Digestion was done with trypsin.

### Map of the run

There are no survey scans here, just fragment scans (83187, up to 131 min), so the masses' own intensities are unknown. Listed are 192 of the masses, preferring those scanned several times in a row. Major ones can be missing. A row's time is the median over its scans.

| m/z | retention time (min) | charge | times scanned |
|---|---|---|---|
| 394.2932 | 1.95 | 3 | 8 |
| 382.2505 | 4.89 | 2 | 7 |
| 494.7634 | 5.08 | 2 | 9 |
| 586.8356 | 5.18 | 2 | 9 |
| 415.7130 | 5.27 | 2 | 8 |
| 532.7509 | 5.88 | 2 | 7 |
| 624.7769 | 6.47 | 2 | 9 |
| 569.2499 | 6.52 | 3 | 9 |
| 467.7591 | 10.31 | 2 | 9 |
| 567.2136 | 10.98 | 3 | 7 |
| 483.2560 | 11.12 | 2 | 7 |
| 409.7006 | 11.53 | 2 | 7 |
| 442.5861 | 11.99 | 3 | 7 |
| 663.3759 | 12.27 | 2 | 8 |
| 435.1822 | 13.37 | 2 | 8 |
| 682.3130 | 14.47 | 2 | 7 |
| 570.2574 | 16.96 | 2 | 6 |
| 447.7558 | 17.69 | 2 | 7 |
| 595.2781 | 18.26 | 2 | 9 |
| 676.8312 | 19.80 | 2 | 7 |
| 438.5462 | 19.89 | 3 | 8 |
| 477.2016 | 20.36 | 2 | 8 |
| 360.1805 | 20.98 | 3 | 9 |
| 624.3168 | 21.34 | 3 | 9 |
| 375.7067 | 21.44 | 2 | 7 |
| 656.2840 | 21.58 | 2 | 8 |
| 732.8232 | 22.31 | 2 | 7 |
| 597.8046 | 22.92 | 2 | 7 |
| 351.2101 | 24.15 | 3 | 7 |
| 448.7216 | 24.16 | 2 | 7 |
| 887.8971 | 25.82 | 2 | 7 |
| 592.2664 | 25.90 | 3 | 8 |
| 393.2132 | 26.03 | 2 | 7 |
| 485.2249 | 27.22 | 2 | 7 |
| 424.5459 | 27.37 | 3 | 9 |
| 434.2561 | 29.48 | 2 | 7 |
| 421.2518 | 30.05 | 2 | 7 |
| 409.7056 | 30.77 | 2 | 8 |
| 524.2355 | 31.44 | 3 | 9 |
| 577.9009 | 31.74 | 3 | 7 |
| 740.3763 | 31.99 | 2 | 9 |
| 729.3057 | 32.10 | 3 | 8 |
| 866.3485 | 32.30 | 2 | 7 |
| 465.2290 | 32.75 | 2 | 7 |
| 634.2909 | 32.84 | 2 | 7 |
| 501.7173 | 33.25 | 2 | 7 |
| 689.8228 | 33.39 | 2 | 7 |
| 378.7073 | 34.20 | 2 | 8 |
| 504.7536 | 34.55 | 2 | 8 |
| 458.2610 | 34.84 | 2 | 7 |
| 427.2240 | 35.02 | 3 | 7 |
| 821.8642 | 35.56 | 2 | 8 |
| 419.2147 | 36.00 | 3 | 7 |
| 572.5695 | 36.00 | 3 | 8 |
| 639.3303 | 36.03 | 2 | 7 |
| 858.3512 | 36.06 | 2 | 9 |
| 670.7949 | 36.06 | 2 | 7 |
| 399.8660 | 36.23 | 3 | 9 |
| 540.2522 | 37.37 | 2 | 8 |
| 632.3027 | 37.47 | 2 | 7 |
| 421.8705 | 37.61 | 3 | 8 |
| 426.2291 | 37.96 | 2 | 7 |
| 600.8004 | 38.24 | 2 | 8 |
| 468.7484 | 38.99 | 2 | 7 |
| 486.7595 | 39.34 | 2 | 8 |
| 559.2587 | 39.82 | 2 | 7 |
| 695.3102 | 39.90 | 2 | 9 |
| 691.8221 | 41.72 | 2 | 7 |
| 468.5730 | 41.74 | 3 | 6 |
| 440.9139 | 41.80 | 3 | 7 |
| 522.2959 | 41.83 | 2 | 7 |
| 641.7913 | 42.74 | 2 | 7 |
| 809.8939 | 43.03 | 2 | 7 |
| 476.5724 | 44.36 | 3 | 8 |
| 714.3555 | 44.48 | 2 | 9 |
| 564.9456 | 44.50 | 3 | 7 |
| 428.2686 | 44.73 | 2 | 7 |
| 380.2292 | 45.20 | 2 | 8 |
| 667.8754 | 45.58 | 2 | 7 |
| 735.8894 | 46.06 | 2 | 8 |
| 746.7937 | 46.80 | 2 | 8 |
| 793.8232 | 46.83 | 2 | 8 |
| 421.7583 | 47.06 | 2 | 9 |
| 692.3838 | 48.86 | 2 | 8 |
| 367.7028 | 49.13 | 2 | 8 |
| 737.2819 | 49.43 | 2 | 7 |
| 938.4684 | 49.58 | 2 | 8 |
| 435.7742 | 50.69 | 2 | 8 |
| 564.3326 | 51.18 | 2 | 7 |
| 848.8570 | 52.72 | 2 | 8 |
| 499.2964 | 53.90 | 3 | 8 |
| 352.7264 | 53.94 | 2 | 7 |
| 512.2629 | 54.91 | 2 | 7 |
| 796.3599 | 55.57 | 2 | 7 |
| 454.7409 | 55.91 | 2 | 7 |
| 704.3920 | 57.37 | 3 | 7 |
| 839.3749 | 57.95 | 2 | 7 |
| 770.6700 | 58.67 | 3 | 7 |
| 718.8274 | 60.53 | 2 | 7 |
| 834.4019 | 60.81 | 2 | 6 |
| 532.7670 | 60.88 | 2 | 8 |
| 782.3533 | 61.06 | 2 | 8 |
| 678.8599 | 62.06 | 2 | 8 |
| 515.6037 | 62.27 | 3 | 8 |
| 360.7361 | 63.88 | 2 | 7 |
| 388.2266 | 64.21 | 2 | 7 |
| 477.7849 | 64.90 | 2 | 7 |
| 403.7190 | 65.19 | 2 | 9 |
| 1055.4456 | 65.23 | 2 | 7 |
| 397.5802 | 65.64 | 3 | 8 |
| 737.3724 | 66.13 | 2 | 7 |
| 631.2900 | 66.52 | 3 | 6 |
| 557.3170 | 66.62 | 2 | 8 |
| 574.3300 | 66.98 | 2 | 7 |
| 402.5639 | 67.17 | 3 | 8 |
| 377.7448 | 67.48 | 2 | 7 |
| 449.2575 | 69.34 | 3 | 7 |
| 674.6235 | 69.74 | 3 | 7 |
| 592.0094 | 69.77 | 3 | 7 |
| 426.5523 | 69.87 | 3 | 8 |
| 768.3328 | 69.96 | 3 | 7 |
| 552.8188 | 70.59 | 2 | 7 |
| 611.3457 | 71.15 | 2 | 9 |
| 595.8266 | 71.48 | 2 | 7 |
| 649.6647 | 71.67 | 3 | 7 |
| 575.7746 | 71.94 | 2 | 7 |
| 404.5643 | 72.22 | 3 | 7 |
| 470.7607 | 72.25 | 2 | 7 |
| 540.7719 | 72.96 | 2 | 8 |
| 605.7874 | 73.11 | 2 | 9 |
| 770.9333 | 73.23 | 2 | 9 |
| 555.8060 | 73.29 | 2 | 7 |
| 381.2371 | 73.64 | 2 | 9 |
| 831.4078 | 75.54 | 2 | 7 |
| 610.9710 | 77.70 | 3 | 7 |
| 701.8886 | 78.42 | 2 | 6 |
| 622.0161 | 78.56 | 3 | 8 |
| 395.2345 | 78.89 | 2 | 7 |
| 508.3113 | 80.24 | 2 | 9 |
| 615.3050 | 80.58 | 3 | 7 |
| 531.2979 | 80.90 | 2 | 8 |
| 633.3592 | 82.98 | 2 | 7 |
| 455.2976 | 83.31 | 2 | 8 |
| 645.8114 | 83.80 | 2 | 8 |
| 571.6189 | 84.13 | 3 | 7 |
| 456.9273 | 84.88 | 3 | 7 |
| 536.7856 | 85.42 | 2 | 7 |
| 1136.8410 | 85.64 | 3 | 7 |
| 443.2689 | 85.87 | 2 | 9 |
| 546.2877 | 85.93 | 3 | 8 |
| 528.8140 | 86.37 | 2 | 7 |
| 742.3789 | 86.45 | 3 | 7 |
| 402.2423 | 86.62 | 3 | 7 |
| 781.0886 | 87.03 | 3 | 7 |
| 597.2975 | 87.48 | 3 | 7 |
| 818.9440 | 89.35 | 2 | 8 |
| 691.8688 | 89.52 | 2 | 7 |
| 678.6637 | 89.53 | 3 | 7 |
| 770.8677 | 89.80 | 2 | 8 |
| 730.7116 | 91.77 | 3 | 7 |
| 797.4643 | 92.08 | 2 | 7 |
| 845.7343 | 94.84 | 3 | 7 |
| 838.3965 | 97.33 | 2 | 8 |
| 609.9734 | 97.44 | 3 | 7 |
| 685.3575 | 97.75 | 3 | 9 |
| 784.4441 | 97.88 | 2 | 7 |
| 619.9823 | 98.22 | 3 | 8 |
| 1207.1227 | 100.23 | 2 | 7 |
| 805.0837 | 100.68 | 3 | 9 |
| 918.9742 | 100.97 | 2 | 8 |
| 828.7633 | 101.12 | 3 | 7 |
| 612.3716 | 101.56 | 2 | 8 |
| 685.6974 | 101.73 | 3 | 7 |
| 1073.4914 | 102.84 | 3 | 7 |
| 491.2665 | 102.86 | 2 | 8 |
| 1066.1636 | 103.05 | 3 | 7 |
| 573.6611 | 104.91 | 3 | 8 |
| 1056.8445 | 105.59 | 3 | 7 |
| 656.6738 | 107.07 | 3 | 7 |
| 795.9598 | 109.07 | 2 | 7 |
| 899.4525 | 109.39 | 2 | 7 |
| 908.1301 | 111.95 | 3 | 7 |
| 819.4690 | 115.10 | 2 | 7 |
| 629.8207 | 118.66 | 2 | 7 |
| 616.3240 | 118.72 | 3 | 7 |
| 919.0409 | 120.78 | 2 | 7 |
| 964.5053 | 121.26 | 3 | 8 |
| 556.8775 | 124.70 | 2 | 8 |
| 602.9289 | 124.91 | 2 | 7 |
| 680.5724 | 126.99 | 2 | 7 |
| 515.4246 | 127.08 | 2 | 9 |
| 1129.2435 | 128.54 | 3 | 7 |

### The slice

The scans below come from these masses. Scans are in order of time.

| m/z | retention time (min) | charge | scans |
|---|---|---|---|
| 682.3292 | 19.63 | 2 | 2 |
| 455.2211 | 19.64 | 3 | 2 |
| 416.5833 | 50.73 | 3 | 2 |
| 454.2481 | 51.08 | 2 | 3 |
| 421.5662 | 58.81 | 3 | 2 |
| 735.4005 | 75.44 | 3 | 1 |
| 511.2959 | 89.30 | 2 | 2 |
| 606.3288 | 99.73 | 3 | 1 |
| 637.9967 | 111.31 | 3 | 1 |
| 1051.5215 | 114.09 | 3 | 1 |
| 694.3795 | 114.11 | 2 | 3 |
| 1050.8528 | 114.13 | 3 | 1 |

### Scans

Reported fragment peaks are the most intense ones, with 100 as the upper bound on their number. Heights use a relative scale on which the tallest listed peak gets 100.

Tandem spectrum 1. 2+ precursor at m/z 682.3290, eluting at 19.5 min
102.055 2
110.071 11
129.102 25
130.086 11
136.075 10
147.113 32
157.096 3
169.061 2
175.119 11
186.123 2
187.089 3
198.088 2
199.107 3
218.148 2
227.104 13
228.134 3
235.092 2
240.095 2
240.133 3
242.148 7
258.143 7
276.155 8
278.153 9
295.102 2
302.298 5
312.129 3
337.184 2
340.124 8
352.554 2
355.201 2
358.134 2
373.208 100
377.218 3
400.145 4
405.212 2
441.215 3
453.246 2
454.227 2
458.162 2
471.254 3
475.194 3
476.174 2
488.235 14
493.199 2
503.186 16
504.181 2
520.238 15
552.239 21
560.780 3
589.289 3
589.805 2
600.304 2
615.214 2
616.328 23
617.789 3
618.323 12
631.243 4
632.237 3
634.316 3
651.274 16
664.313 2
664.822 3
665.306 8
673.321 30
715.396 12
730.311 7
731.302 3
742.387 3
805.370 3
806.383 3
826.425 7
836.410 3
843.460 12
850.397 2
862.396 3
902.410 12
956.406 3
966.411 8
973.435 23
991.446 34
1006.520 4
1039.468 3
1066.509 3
ID: EGGNYQVKDPEK
Assignment confidence: 99%
Other contenders: none close
Ions assigned:
  147.11 y1
  276.16 y2
  373.21 y3
  488.24 y4
  616.33 y5
  715.40 y6
  843.46 y7
  1006.52 y8
  560.78 y9++
  589.29 y10++
  358.13 b4
  991.45 b9
  129.10 y1-H2O
  130.09 y1-NH3
  258.14 y2-H2O
  355.20 y3-H2O
  826.43 y7-NH3
  169.06 b2-H2O
  340.12 b4-H2O
  503.19 b5-H2O
  631.24 b6-H2O
  632.24 b6-NH3
  730.31 b7-H2O
  731.30 b7-NH3
  973.44 b9-H2O
  102.06 a1
  673.32 prec-H2O++
  199.11 int(PE-CO)
  227.10 int(PE)
  228.13 int(QV)
  471.25 int(QVKD)
  136.08 imm. Y

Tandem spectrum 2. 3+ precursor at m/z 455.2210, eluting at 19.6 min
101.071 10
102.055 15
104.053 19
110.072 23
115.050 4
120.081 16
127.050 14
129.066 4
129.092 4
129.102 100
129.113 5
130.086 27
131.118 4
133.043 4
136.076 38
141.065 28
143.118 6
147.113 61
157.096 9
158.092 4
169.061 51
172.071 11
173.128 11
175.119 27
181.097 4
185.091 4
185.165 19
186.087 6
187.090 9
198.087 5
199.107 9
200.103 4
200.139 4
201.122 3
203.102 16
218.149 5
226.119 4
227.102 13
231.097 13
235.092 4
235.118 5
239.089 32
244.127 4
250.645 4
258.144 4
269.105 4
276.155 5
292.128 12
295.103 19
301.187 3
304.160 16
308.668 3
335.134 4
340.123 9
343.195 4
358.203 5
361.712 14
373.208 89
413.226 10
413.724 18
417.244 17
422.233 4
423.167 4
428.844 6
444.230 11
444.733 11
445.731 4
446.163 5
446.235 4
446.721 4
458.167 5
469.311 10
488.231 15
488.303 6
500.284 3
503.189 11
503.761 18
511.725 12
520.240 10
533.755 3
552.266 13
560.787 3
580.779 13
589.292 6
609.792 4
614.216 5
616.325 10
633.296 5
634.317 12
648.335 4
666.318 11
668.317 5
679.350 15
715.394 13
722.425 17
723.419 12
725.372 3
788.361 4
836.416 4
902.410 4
The same neutral mass as scan 1, in a different charge state and at about the same time. The peaks in common include scan 1's y1, y2, y3, y4, y5, y6, y9++ and y10++.
ID: EGGNYQVKDPEK
Assignment confidence: 99%
Other contenders: none close
Ions assigned:
  147.11 y1
  276.16 y2
  373.21 y3
  488.23 y4
  616.33 y5
  308.67 y5++
  715.39 y6
  358.20 y6++
  422.23 y7++
  503.76 y8++
  560.79 y9++
  589.29 y10++
  129.10 y1-H2O
  130.09 y1-NH3
  258.14 y2-H2O
  413.23 y7-H2O++
  413.72 y7-NH3++
  552.27 y9-NH3++
  580.78 y10-NH3++
  169.06 b2-H2O
  340.12 b4-H2O
  503.19 b5-H2O
  102.06 a1
  335.13 int(GNY)
  343.20 int(VKD)
  101.07 imm. Q
  136.08 imm. Y

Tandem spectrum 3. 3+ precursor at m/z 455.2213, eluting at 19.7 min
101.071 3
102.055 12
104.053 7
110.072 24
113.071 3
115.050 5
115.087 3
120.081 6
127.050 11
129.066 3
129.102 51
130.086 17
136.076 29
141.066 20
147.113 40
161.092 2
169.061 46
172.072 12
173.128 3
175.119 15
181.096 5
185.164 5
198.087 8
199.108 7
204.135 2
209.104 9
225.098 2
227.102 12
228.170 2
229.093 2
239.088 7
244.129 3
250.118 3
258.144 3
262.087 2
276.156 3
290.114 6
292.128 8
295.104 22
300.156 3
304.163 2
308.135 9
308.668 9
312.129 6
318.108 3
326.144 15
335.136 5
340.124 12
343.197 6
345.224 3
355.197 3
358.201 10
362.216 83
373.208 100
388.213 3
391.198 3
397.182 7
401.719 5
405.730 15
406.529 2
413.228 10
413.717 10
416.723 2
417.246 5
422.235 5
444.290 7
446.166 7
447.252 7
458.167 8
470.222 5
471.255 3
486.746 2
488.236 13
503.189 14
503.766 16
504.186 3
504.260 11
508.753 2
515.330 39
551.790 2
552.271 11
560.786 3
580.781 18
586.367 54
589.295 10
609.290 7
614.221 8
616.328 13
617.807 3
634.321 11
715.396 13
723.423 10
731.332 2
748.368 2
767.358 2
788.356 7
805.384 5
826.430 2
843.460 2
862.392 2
The same precursor as scan 2 and at about the same time. Recurring here: that scan's y5, y5++, y6, y6++, y7++, y8++, y9++ and y10++.
ID: EGGNYQVKDPEK
Assignment confidence: 99%
Other contenders: none close
Ions assigned:
  147.11 y1
  276.16 y2
  373.21 y3
  488.24 y4
  616.33 y5
  308.67 y5++
  715.40 y6
  358.20 y6++
  843.46 y7
  422.24 y7++
  503.77 y8++
  560.79 y9++
  589.30 y10++
  617.81 y11++
  129.10 y1-H2O
  130.09 y1-NH3
  258.14 y2-H2O
  355.20 y3-H2O
  470.22 y4-H2O
  300.16 y5-NH3++
  826.43 y7-NH3
  413.23 y7-H2O++
  413.72 y7-NH3++
  552.27 y9-NH3++
  580.78 y10-NH3++
  609.29 y11-NH3++
  169.06 b2-H2O
  340.12 b4-H2O
  503.19 b5-H2O
  102.06 a1
  115.05 int(GG)
  172.07 int(GN)
  199.11 int(PE-CO)
  227.10 int(PE)
  228.17 int(VK)
  229.09 int(GGN)
  244.13 int(KD)
  292.13 int(YQ)
  335.14 int(GNY)
  343.20 int(VKD)
  391.20 int(YQV)
  471.26 int(QVKD)
  101.07 imm. Q
  136.08 imm. Y

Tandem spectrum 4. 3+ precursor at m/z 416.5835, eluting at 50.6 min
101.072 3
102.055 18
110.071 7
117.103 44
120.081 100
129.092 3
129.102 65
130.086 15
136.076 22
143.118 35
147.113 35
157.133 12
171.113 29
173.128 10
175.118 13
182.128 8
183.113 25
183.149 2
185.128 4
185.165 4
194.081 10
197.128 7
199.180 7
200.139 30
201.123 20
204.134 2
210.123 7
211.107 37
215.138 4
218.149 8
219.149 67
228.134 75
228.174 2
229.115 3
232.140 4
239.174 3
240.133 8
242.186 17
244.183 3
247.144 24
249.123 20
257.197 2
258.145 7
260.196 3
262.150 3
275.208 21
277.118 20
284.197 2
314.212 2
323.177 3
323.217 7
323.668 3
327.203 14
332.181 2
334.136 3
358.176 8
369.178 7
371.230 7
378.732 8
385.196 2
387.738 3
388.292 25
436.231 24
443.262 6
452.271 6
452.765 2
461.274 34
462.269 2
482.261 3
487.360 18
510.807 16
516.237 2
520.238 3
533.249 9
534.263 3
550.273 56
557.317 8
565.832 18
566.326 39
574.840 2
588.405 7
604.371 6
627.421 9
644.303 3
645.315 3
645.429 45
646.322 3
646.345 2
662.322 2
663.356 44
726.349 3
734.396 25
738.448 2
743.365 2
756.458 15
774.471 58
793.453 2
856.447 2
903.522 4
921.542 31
ID: VQVFEGTVLKK
Assignment confidence: 99%
Other contenders: none close
Ions assigned:
  147.11 y1
  275.21 y2
  388.29 y3
  487.36 y4
  244.18 y4++
  588.41 y5
  645.43 y6
  323.22 y6++
  774.47 y7
  387.74 y7++
  921.54 y8
  461.27 y8++
  510.81 y9++
  574.84 y10++
  228.13 b2
  327.20 b3
  129.10 y1-H2O
  130.09 y1-NH3
  257.20 y2-H2O
  627.42 y6-H2O
  314.21 y6-H2O++
  756.46 y7-H2O
  378.73 y7-H2O++
  903.52 y8-H2O
  452.27 y8-H2O++
  565.83 y10-H2O++
  566.33 y10-NH3++
  210.12 b2-H2O
  211.11 b2-NH3
  743.37 b7-H2O
  200.14 a2
  173.13 int(TV-CO)
  183.11 int(TV-H2O)
  201.12 int(TV)
  219.15 int(VF-CO)
  240.13 int(GTV-H2O)
  242.19 int(LK)
  247.14 int(VF)
  249.12 int(FE-CO)
  258.15 int(GTV)
  277.12 int(FE)
  371.23 int(GTVL)
  101.07 imm. Q
  102.06 imm. E
  120.08 imm. F

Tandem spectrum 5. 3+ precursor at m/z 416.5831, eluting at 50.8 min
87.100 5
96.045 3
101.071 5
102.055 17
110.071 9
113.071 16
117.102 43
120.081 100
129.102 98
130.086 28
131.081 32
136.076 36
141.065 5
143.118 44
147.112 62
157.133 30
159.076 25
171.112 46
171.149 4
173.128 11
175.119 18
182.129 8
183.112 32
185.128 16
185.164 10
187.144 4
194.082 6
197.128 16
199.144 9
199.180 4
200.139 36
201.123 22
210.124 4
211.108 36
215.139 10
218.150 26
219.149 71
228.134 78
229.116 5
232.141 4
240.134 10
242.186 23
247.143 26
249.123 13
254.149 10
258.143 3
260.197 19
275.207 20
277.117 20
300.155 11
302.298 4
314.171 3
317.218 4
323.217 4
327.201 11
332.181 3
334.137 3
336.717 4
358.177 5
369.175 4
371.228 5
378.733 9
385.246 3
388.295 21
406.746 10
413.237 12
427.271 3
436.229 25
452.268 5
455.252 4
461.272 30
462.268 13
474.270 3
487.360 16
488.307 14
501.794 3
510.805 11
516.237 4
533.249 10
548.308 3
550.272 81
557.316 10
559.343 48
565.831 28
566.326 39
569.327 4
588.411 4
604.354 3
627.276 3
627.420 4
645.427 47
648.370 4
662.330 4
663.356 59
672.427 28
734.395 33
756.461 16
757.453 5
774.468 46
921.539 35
The same precursor as scan 4 and at about the same time. Recurring here: that scan's y4, y5, y6, y6++, y7, y8, y8++ and y9++.
ID: VQVFEGTVLKK
Assignment confidence: 99%
Other contenders: none close
Ions assigned:
  147.11 y1
  275.21 y2
  388.30 y3
  487.36 y4
  588.41 y5
  645.43 y6
  323.22 y6++
  774.47 y7
  921.54 y8
  461.27 y8++
  510.81 y9++
  228.13 b2
  327.20 b3
  474.27 b4
  129.10 y1-H2O
  130.09 y1-NH3
  627.42 y6-H2O
  756.46 y7-H2O
  378.73 y7-H2O++
  452.27 y8-H2O++
  565.83 y10-H2O++
  566.33 y10-NH3++
  210.12 b2-H2O
  211.11 b2-NH3
  200.14 a2
  240.13 int(GTV-H2O)
  258.14 int(GTV)
  334.14 int(FEG)
  371.23 int(GTVL)
  101.07 imm. Q
  102.06 imm. E
  120.08 imm. F

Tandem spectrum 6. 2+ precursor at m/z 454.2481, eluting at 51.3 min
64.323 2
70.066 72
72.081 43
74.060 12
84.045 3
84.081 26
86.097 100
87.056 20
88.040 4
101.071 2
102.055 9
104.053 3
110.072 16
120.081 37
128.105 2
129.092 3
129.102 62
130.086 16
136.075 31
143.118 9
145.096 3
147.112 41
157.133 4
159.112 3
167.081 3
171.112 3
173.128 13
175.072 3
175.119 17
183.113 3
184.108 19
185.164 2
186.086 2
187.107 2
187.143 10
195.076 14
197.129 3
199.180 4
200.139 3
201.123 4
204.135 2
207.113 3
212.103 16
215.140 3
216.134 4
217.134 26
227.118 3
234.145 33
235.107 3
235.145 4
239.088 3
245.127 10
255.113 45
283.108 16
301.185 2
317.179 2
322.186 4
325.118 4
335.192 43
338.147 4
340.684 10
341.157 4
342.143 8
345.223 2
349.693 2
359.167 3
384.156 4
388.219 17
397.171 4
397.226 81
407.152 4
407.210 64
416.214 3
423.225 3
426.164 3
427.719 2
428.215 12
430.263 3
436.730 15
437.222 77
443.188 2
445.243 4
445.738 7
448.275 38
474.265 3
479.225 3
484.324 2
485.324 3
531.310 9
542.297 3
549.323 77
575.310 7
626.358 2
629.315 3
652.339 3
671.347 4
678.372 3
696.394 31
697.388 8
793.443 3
ID: NPFTLTSK
Assignment confidence: 99%
Other contenders: none close
Ions assigned:
  147.11 y1
  234.15 y2
  335.19 y3
  448.28 y4
  549.32 y5
  696.39 y6
  793.44 y7
  397.23 y7++
  212.10 b2
  359.17 b3
  129.10 y1-H2O
  130.09 y1-NH3
  216.13 y2-H2O
  317.18 y3-H2O
  430.26 y4-H2O
  531.31 y5-H2O
  388.22 y7-H2O++
  195.08 b2-NH3
  341.16 b3-H2O
  342.14 b3-NH3
  443.19 b4-NH3
  87.06 a1
  184.11 a2
  445.24 prec-H2O++
  445.74 prec-NH3++
  187.14 int(TL-CO)
  197.13 int(TL-H2O)
  215.14 int(TL)
  217.13 int(PF-CO)
  245.13 int(PF)
  70.07 imm. P
  74.06 imm. T
  84.08 imm. K-NH3
  86.10 imm. L/I
  120.08 imm. F

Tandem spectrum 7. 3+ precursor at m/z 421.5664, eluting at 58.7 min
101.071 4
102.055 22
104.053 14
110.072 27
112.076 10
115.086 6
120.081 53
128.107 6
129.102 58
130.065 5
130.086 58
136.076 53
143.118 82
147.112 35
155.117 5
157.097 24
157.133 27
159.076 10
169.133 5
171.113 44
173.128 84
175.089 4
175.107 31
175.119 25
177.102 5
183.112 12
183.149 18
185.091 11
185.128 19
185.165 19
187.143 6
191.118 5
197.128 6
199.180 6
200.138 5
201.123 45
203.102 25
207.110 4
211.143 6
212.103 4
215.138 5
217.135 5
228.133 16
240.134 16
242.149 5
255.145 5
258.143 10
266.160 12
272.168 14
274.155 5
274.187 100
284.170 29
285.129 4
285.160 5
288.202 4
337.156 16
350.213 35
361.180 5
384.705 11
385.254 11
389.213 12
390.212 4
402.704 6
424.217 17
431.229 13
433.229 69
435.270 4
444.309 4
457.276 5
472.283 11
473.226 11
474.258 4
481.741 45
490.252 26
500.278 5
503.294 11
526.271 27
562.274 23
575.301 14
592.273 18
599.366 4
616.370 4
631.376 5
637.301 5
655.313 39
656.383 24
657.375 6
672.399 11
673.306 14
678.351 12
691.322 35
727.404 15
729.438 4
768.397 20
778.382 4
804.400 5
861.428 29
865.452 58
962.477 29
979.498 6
ID: LGINPLEHDVR
Assignment confidence: 99%
Other contenders: none close
Ions assigned:
  175.12 y1
  274.19 y2
  389.21 y3
  526.27 y4
  655.31 y5
  768.40 y6
  384.71 y6++
  865.45 y7
  433.23 y7++
  979.50 y8
  490.25 y8++
  575.30 y10++
  171.11 b2
  637.30 y5-H2O
  481.74 y8-NH3++
  143.12 a2
  592.27 int(PLEHD)
  102.06 imm. E
  110.07 imm. H

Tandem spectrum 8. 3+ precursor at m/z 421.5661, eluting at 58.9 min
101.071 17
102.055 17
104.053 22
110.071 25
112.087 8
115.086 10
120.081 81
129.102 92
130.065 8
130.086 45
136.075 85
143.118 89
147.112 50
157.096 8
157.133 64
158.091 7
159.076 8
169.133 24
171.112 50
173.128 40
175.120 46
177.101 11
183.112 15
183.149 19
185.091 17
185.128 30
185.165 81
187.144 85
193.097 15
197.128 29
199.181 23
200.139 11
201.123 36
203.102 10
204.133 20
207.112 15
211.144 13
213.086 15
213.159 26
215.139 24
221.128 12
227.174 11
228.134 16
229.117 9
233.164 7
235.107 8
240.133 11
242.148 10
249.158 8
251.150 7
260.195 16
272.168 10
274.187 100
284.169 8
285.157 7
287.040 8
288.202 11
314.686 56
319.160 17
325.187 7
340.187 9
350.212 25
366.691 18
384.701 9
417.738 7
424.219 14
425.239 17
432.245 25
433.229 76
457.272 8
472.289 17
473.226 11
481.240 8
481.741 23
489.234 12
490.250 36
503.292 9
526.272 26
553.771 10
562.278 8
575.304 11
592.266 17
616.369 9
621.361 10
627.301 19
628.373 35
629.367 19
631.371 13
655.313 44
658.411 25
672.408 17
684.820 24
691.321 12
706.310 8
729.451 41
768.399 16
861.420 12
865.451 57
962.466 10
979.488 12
The same precursor as scan 7 and at about the same time. The peaks in common include that scan's y5, y6, y6++, y7, y7++, y8, y8++ and y10++.
ID: LGINPLEHDVR
Assignment confidence: 99%
Other contenders: none close
Ions assigned:
  175.12 y1
  274.19 y2
  526.27 y4
  655.31 y5
  768.40 y6
  384.70 y6++
  865.45 y7
  433.23 y7++
  979.49 y8
  490.25 y8++
  575.30 y10++
  171.11 b2
  158.09 y1-NH3
  424.22 y7-H2O++
  962.47 y8-NH3
  481.24 y8-H2O++
  481.74 y8-NH3++
  143.12 a2
  285.16 int(GIN)
  325.19 int(INP)
  340.19 int(PLE)
  102.06 imm. E
  110.07 imm. H
  112.09 imm. R-NH3

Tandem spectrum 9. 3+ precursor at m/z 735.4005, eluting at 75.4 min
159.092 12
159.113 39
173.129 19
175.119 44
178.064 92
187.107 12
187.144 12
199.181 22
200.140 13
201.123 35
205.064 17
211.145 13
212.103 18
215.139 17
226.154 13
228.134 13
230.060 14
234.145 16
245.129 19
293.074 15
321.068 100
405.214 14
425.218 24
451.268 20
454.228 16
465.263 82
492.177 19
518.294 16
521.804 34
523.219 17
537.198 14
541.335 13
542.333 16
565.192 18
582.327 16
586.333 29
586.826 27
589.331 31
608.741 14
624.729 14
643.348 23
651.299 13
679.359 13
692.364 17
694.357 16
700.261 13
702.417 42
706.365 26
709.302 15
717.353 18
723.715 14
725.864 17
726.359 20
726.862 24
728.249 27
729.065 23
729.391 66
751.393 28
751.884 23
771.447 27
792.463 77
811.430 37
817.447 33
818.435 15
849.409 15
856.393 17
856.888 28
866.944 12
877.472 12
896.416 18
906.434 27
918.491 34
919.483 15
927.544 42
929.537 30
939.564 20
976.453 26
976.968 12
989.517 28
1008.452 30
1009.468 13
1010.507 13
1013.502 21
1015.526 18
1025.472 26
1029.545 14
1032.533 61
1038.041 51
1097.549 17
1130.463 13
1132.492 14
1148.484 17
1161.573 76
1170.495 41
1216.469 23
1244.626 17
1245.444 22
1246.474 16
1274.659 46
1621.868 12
ID: KPNIEPLHLENTDIALTER isolated at M+1
Assignment confidence: 99%
Other contenders: none close
Ions assigned:
  175.12 y1
  405.21 y3
  518.29 y4
  589.33 y5
  702.42 y6
  817.45 y7
  918.49 y8
  1032.53 y9
  1161.57 y10
  1274.66 y11
  706.37 y12++
  1621.87 y14
  811.43 y14++
  989.52 y17++
  1038.04 y18++
  692.36 y18+++
  226.15 b2
  582.33 b5
  792.46 b7
  465.26 b8++
  521.80 b9++
  586.33 b10++
  643.35 b11++
  751.39 b13++
  866.94 y15-H2O++
  1029.55 y18-NH3++
  729.07 prec-H2O+++
  729.39 prec-NH3+++
  454.23 int(PNIE)

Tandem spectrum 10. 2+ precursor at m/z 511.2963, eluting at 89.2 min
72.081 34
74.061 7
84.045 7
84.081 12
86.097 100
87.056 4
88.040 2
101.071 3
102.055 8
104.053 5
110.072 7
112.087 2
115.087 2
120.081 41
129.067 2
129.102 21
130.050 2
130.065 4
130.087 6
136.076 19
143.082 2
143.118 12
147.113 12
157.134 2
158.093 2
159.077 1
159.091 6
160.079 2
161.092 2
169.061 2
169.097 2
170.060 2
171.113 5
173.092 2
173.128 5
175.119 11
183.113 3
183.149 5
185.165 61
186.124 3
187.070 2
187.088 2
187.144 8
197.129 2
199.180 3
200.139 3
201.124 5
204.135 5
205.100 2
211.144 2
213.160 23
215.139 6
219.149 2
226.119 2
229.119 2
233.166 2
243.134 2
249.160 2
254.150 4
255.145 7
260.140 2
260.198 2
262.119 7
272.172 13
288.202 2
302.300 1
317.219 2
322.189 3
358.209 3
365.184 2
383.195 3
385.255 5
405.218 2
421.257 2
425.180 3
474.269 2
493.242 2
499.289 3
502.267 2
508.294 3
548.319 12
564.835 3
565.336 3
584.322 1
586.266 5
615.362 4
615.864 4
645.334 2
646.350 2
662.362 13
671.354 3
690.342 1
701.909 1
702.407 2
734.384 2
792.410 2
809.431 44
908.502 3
ID: LVFNYLPR
Assignment confidence: 99%
Other contenders: none close
Ions assigned:
  175.12 y1
  272.17 y2
  385.26 y3
  548.32 y4
  662.36 y5
  809.43 y6
  405.22 y6++
  908.50 y7
  213.16 b2
  474.27 b4
  158.09 y1-NH3
  255.15 y2-NH3
  645.33 y5-NH3
  792.41 y6-NH3
  185.17 a2
  183.15 int(LP-CO)
  211.14 int(LP)
  262.12 int(FN)
  425.18 int(FNY)
  72.08 imm. V
  86.10 imm. L/I
  87.06 imm. N
  112.09 imm. R-NH3
  120.08 imm. F
  136.08 imm. Y

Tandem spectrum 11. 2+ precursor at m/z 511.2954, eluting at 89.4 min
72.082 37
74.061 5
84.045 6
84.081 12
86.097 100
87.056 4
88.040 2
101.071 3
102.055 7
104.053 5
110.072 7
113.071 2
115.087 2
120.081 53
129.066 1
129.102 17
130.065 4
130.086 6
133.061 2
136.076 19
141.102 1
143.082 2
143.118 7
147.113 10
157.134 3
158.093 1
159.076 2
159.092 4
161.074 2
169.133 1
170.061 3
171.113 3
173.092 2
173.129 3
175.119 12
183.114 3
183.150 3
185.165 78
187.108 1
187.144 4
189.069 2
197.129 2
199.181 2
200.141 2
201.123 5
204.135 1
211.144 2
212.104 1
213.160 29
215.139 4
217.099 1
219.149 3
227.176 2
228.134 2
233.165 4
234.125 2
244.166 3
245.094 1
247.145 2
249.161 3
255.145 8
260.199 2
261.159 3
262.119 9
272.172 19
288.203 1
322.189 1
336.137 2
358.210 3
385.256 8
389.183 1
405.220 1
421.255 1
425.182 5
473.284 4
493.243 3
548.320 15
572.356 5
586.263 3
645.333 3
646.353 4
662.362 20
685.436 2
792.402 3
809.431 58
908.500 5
Same precursor as scan 10 and at about the same time. The peaks in common include scan 10's y1, y2, y3, y4, y5, y6, y6++ and y7.
ID: LVFNYLPR
Assignment confidence: 99%
Other contenders: none close
Ions assigned:
  175.12 y1
  272.17 y2
  385.26 y3
  548.32 y4
  662.36 y5
  809.43 y6
  405.22 y6++
  908.50 y7
  213.16 b2
  158.09 y1-NH3
  255.15 y2-NH3
  645.33 y5-NH3
  792.40 y6-NH3
  185.17 a2
  183.15 int(LP-CO)
  211.14 int(LP)
  219.15 int(VF-CO)
  234.13 int(FN-CO)
  247.15 int(VF)
  262.12 int(FN)
  425.18 int(FNY)
  72.08 imm. V
  86.10 imm. L/I
  87.06 imm. N
  120.08 imm. F
  136.08 imm. Y

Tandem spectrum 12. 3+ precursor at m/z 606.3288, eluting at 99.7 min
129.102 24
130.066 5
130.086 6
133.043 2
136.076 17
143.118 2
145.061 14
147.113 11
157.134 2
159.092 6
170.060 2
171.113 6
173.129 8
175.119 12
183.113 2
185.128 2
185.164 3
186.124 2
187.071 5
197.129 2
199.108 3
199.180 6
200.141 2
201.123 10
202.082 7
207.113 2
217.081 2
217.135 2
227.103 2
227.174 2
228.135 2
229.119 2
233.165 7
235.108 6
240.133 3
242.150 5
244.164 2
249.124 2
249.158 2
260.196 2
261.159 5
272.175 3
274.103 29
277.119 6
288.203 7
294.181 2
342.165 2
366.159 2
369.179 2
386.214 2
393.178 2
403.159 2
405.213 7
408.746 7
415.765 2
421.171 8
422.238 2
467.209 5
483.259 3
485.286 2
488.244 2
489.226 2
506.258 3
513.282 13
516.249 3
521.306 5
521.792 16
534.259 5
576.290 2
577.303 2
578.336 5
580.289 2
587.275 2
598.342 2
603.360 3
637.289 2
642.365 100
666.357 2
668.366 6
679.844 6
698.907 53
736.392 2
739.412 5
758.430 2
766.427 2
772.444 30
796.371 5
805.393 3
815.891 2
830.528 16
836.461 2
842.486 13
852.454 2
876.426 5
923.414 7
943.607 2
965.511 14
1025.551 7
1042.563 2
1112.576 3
ID: SGEFLAGLPEGRPLFAR
Assignment confidence: 99%
Other contenders: none close
Ions assigned:
  175.12 y1
  603.36 y5
  408.75 y7++
  521.79 y9++
  578.34 y10++
  642.37 y12++
  698.91 y13++
  772.44 y14++
  145.06 b2
  274.10 b3
  421.17 b4
  534.26 b5
  1025.55 y9-NH3
  513.28 y9-NH3++
  403.16 b4-H2O
  516.25 b5-H2O
  587.28 b6-H2O
  393.18 a4
  506.26 a5
  143.12 int(GL-CO)
  157.13 int(LA-CO)
  171.11 int(GL)
  185.13 int(LA)
  187.07 int(GE)
  199.11 int(PE-CO)
  227.10 int(PE)
  233.17 int(FL-CO)
  242.15 int(LAG)
  249.12 int(EF-CO)
  261.16 int(FL)
  277.12 int(EF)

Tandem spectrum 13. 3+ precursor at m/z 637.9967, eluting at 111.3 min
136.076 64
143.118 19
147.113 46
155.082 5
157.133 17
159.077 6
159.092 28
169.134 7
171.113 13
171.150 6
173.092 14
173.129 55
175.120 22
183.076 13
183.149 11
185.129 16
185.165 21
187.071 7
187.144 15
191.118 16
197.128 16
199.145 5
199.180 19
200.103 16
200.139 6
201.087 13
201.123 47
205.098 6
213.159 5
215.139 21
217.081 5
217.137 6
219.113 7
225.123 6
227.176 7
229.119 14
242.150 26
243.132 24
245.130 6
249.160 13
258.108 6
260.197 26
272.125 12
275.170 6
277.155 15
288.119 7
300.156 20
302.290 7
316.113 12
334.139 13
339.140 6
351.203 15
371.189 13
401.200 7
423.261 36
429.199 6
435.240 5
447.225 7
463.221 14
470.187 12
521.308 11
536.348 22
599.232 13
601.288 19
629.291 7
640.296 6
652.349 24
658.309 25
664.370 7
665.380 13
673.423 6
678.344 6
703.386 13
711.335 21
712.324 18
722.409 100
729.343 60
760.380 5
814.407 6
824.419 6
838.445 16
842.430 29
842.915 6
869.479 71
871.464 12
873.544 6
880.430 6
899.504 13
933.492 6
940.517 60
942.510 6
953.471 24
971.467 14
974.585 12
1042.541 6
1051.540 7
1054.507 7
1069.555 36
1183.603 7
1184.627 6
ID: LQEATDALEAFGEIYLK isolated at M+1
Assignment confidence: 99%
Other contenders: none close
Ions assigned:
  147.11 y1
  260.20 y2
  423.26 y3
  536.35 y4
  665.38 y5
  722.41 y6
  869.48 y7
  435.24 y7++
  940.52 y8
  1069.56 y9
  242.15 b2
  371.19 b3
  658.31 b6
  729.34 b7
  842.43 b8
  971.47 b9
  1051.54 y9-H2O
  225.12 b2-NH3
  640.30 b6-H2O
  711.34 b7-H2O
  712.32 b7-NH3
  824.42 b8-H2O
  953.47 b9-H2O
  155.08 int(AT-H2O)
  157.13 int(AL-CO)
  159.08 int(DA-CO)
  173.09 int(AT)
  183.08 int(EA-H2O)
  185.13 int(AL)
  187.07 int(DA)
  191.12 int(AF-CO)
  201.09 int(EA)
  205.10 int(FG)
  215.14 int(LE-CO)
  217.08 int(TD)
  219.11 int(AF)
  243.13 int(LE)
  249.16 int(IY-CO)
  258.11 int(QE)
  277.16 int(IY)
  288.12 int(ATD)
  300.16 int(DAL)
  334.14 int(FGE)
  401.20 int(TDAL)
  429.20 int(DALE)
  447.23 int(FGEI)
  463.22 int(GEIY)
  136.08 imm. Y

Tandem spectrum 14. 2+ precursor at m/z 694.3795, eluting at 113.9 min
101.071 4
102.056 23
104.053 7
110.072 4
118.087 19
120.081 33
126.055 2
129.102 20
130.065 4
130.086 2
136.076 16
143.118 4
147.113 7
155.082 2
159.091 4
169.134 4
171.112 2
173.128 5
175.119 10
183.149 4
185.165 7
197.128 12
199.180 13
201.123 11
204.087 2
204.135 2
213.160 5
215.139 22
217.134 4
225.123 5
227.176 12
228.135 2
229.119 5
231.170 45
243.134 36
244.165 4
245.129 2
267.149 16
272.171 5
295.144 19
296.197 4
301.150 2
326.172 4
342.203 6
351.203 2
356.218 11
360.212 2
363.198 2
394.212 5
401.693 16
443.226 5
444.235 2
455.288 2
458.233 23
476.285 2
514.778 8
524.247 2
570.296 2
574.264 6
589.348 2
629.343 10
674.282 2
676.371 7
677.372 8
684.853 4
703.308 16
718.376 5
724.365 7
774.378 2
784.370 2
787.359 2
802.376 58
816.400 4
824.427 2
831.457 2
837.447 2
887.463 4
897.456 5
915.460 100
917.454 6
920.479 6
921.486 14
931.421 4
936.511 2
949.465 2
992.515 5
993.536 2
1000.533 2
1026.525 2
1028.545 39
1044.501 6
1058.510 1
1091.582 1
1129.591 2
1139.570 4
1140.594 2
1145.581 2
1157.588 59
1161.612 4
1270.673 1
ID: KGDAAMEVLIELV
Assignment confidence: 99%
Other contenders: none close
Ions assigned:
  118.09 y1
  231.17 y2
  360.21 y3
  301.15 b3
  443.23 b5
  574.26 b6
  703.31 b7
  802.38 b8
  401.69 b8++
  915.46 b9
  458.23 b9++
  1028.55 b10
  514.78 b10++
  1157.59 b11
  1270.67 b12
  213.16 y2-H2O
  342.20 y3-H2O
  455.29 y4-H2O
  784.37 b8-H2O
  897.46 b9-H2O
  1139.57 b11-H2O
  570.30 b11-H2O++
  774.38 a8
  887.46 a9
  1129.59 a11
  199.18 int(LI-CO)
  201.12 int(EV-CO)
  215.14 int(IE-CO)
  225.12 int(IE-H2O)
  227.18 int(LI)
  229.12 int(EV)
  243.13 int(IE)
  356.22 int(LIE)
  102.06 imm. E
  104.05 imm. M

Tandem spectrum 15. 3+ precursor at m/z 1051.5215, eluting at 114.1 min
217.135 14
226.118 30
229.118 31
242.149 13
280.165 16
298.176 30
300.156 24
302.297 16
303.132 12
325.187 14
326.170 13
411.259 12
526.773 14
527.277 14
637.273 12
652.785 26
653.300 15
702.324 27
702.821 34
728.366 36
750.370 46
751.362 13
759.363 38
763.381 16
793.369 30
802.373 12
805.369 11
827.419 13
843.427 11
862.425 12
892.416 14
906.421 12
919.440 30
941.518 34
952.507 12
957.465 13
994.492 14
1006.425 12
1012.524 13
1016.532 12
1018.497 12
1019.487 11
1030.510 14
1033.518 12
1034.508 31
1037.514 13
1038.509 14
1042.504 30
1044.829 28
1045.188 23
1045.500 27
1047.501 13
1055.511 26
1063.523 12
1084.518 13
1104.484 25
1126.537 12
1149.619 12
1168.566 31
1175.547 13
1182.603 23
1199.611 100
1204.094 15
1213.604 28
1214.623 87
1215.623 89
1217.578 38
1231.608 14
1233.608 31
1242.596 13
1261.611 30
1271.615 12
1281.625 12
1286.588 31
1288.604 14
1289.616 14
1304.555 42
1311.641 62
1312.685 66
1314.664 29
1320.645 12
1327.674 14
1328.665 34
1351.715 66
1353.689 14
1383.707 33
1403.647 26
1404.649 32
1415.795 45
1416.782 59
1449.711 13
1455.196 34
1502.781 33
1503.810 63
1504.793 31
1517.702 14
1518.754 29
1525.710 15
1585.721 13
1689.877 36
ID: EVAPYKEQDEDVLSYALFPQVATDFFK isolated at M+3
Assignment confidence: 90%
Other contenders: none close
Ions assigned:
  728.37 y6
  827.42 y7
  526.77 y9++
  1199.61 y10
  1312.69 y11
  1383.71 y12
  1231.61 y21++
  229.12 b2
  300.16 b3
  1304.56 b11
  652.79 b11++
  1403.65 b12
  702.32 b12++
  802.37 b14++
  919.44 b16++
  1182.60 y10-NH3
  1042.50 b9-H2O
  1585.72 b14-H2O
  793.37 b14-H2O++
  1044.83 prec-NH3+++
  325.19 int(PQV)
  527.28 y9++ isotope
  702.82 b12++ isotope
  1404.65 b12 isotope

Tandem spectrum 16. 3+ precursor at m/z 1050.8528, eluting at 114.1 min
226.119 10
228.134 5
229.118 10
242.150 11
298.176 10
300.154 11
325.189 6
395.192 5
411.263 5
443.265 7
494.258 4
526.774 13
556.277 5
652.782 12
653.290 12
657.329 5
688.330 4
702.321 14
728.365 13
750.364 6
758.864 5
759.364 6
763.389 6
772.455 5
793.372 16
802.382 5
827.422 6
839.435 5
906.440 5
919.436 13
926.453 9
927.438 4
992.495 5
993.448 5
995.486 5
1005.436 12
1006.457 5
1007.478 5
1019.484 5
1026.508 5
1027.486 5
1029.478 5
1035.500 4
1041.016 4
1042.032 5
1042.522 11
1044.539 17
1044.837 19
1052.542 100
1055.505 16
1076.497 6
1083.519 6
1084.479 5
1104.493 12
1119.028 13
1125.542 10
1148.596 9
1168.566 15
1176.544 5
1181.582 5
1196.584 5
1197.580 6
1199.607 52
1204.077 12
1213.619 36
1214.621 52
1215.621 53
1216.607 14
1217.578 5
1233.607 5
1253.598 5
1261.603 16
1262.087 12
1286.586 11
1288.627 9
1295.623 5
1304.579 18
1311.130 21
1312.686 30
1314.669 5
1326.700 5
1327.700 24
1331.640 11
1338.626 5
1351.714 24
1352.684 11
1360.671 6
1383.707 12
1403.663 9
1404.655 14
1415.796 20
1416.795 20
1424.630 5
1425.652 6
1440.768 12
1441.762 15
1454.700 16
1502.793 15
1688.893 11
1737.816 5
ID: EVAPYKEQDEDVLSYALFPQVATDFFK isolated at M+1
Assignment confidence: 99%
Other contenders: none close
Ions assigned:
  556.28 y4
  657.33 y5
  728.37 y6
  827.42 y7
  1052.54 y9
  526.77 y9++
  1199.61 y10
  1312.69 y11
  1383.71 y12
  1295.62 y22++
  229.12 b2
  300.15 b3
  1304.58 b11
  652.78 b11++
  702.32 b12++
  758.86 b13++
  802.38 b14++
  919.44 b16++
  1035.50 y9-NH3
  1181.58 y10-H2O
  750.36 b13-NH3++
  793.37 b14-H2O++
  1288.63 b23-H2O++
  1044.84 prec-NH3+++
  325.19 int(PQV)
  759.36 b13++ isotope

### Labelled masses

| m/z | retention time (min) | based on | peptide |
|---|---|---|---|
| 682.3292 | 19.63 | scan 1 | EGGNYQVKDPEK |
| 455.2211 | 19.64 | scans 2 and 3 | EGGNYQVKDPEK |
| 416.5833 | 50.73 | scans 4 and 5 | VQVFEGTVLKK |
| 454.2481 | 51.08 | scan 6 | NPFTLTSK |
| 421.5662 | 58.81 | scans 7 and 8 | LGINPLEHDVR |
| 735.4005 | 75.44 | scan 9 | KPNIEPLHLENTDIALTER isolated at M+1 |
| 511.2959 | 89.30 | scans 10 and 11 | LVFNYLPR |
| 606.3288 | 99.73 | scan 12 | SGEFLAGLPEGRPLFAR |
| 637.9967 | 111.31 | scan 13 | LQEATDALEAFGEIYLK isolated at M+1 |
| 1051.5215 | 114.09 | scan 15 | EVAPYKEQDEDVLSYALFPQVATDFFK isolated at M+3 |
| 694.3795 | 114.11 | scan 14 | KGDAAMEVLIELV |
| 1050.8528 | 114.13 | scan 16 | EVAPYKEQDEDVLSYALFPQVATDFFK isolated at M+1 |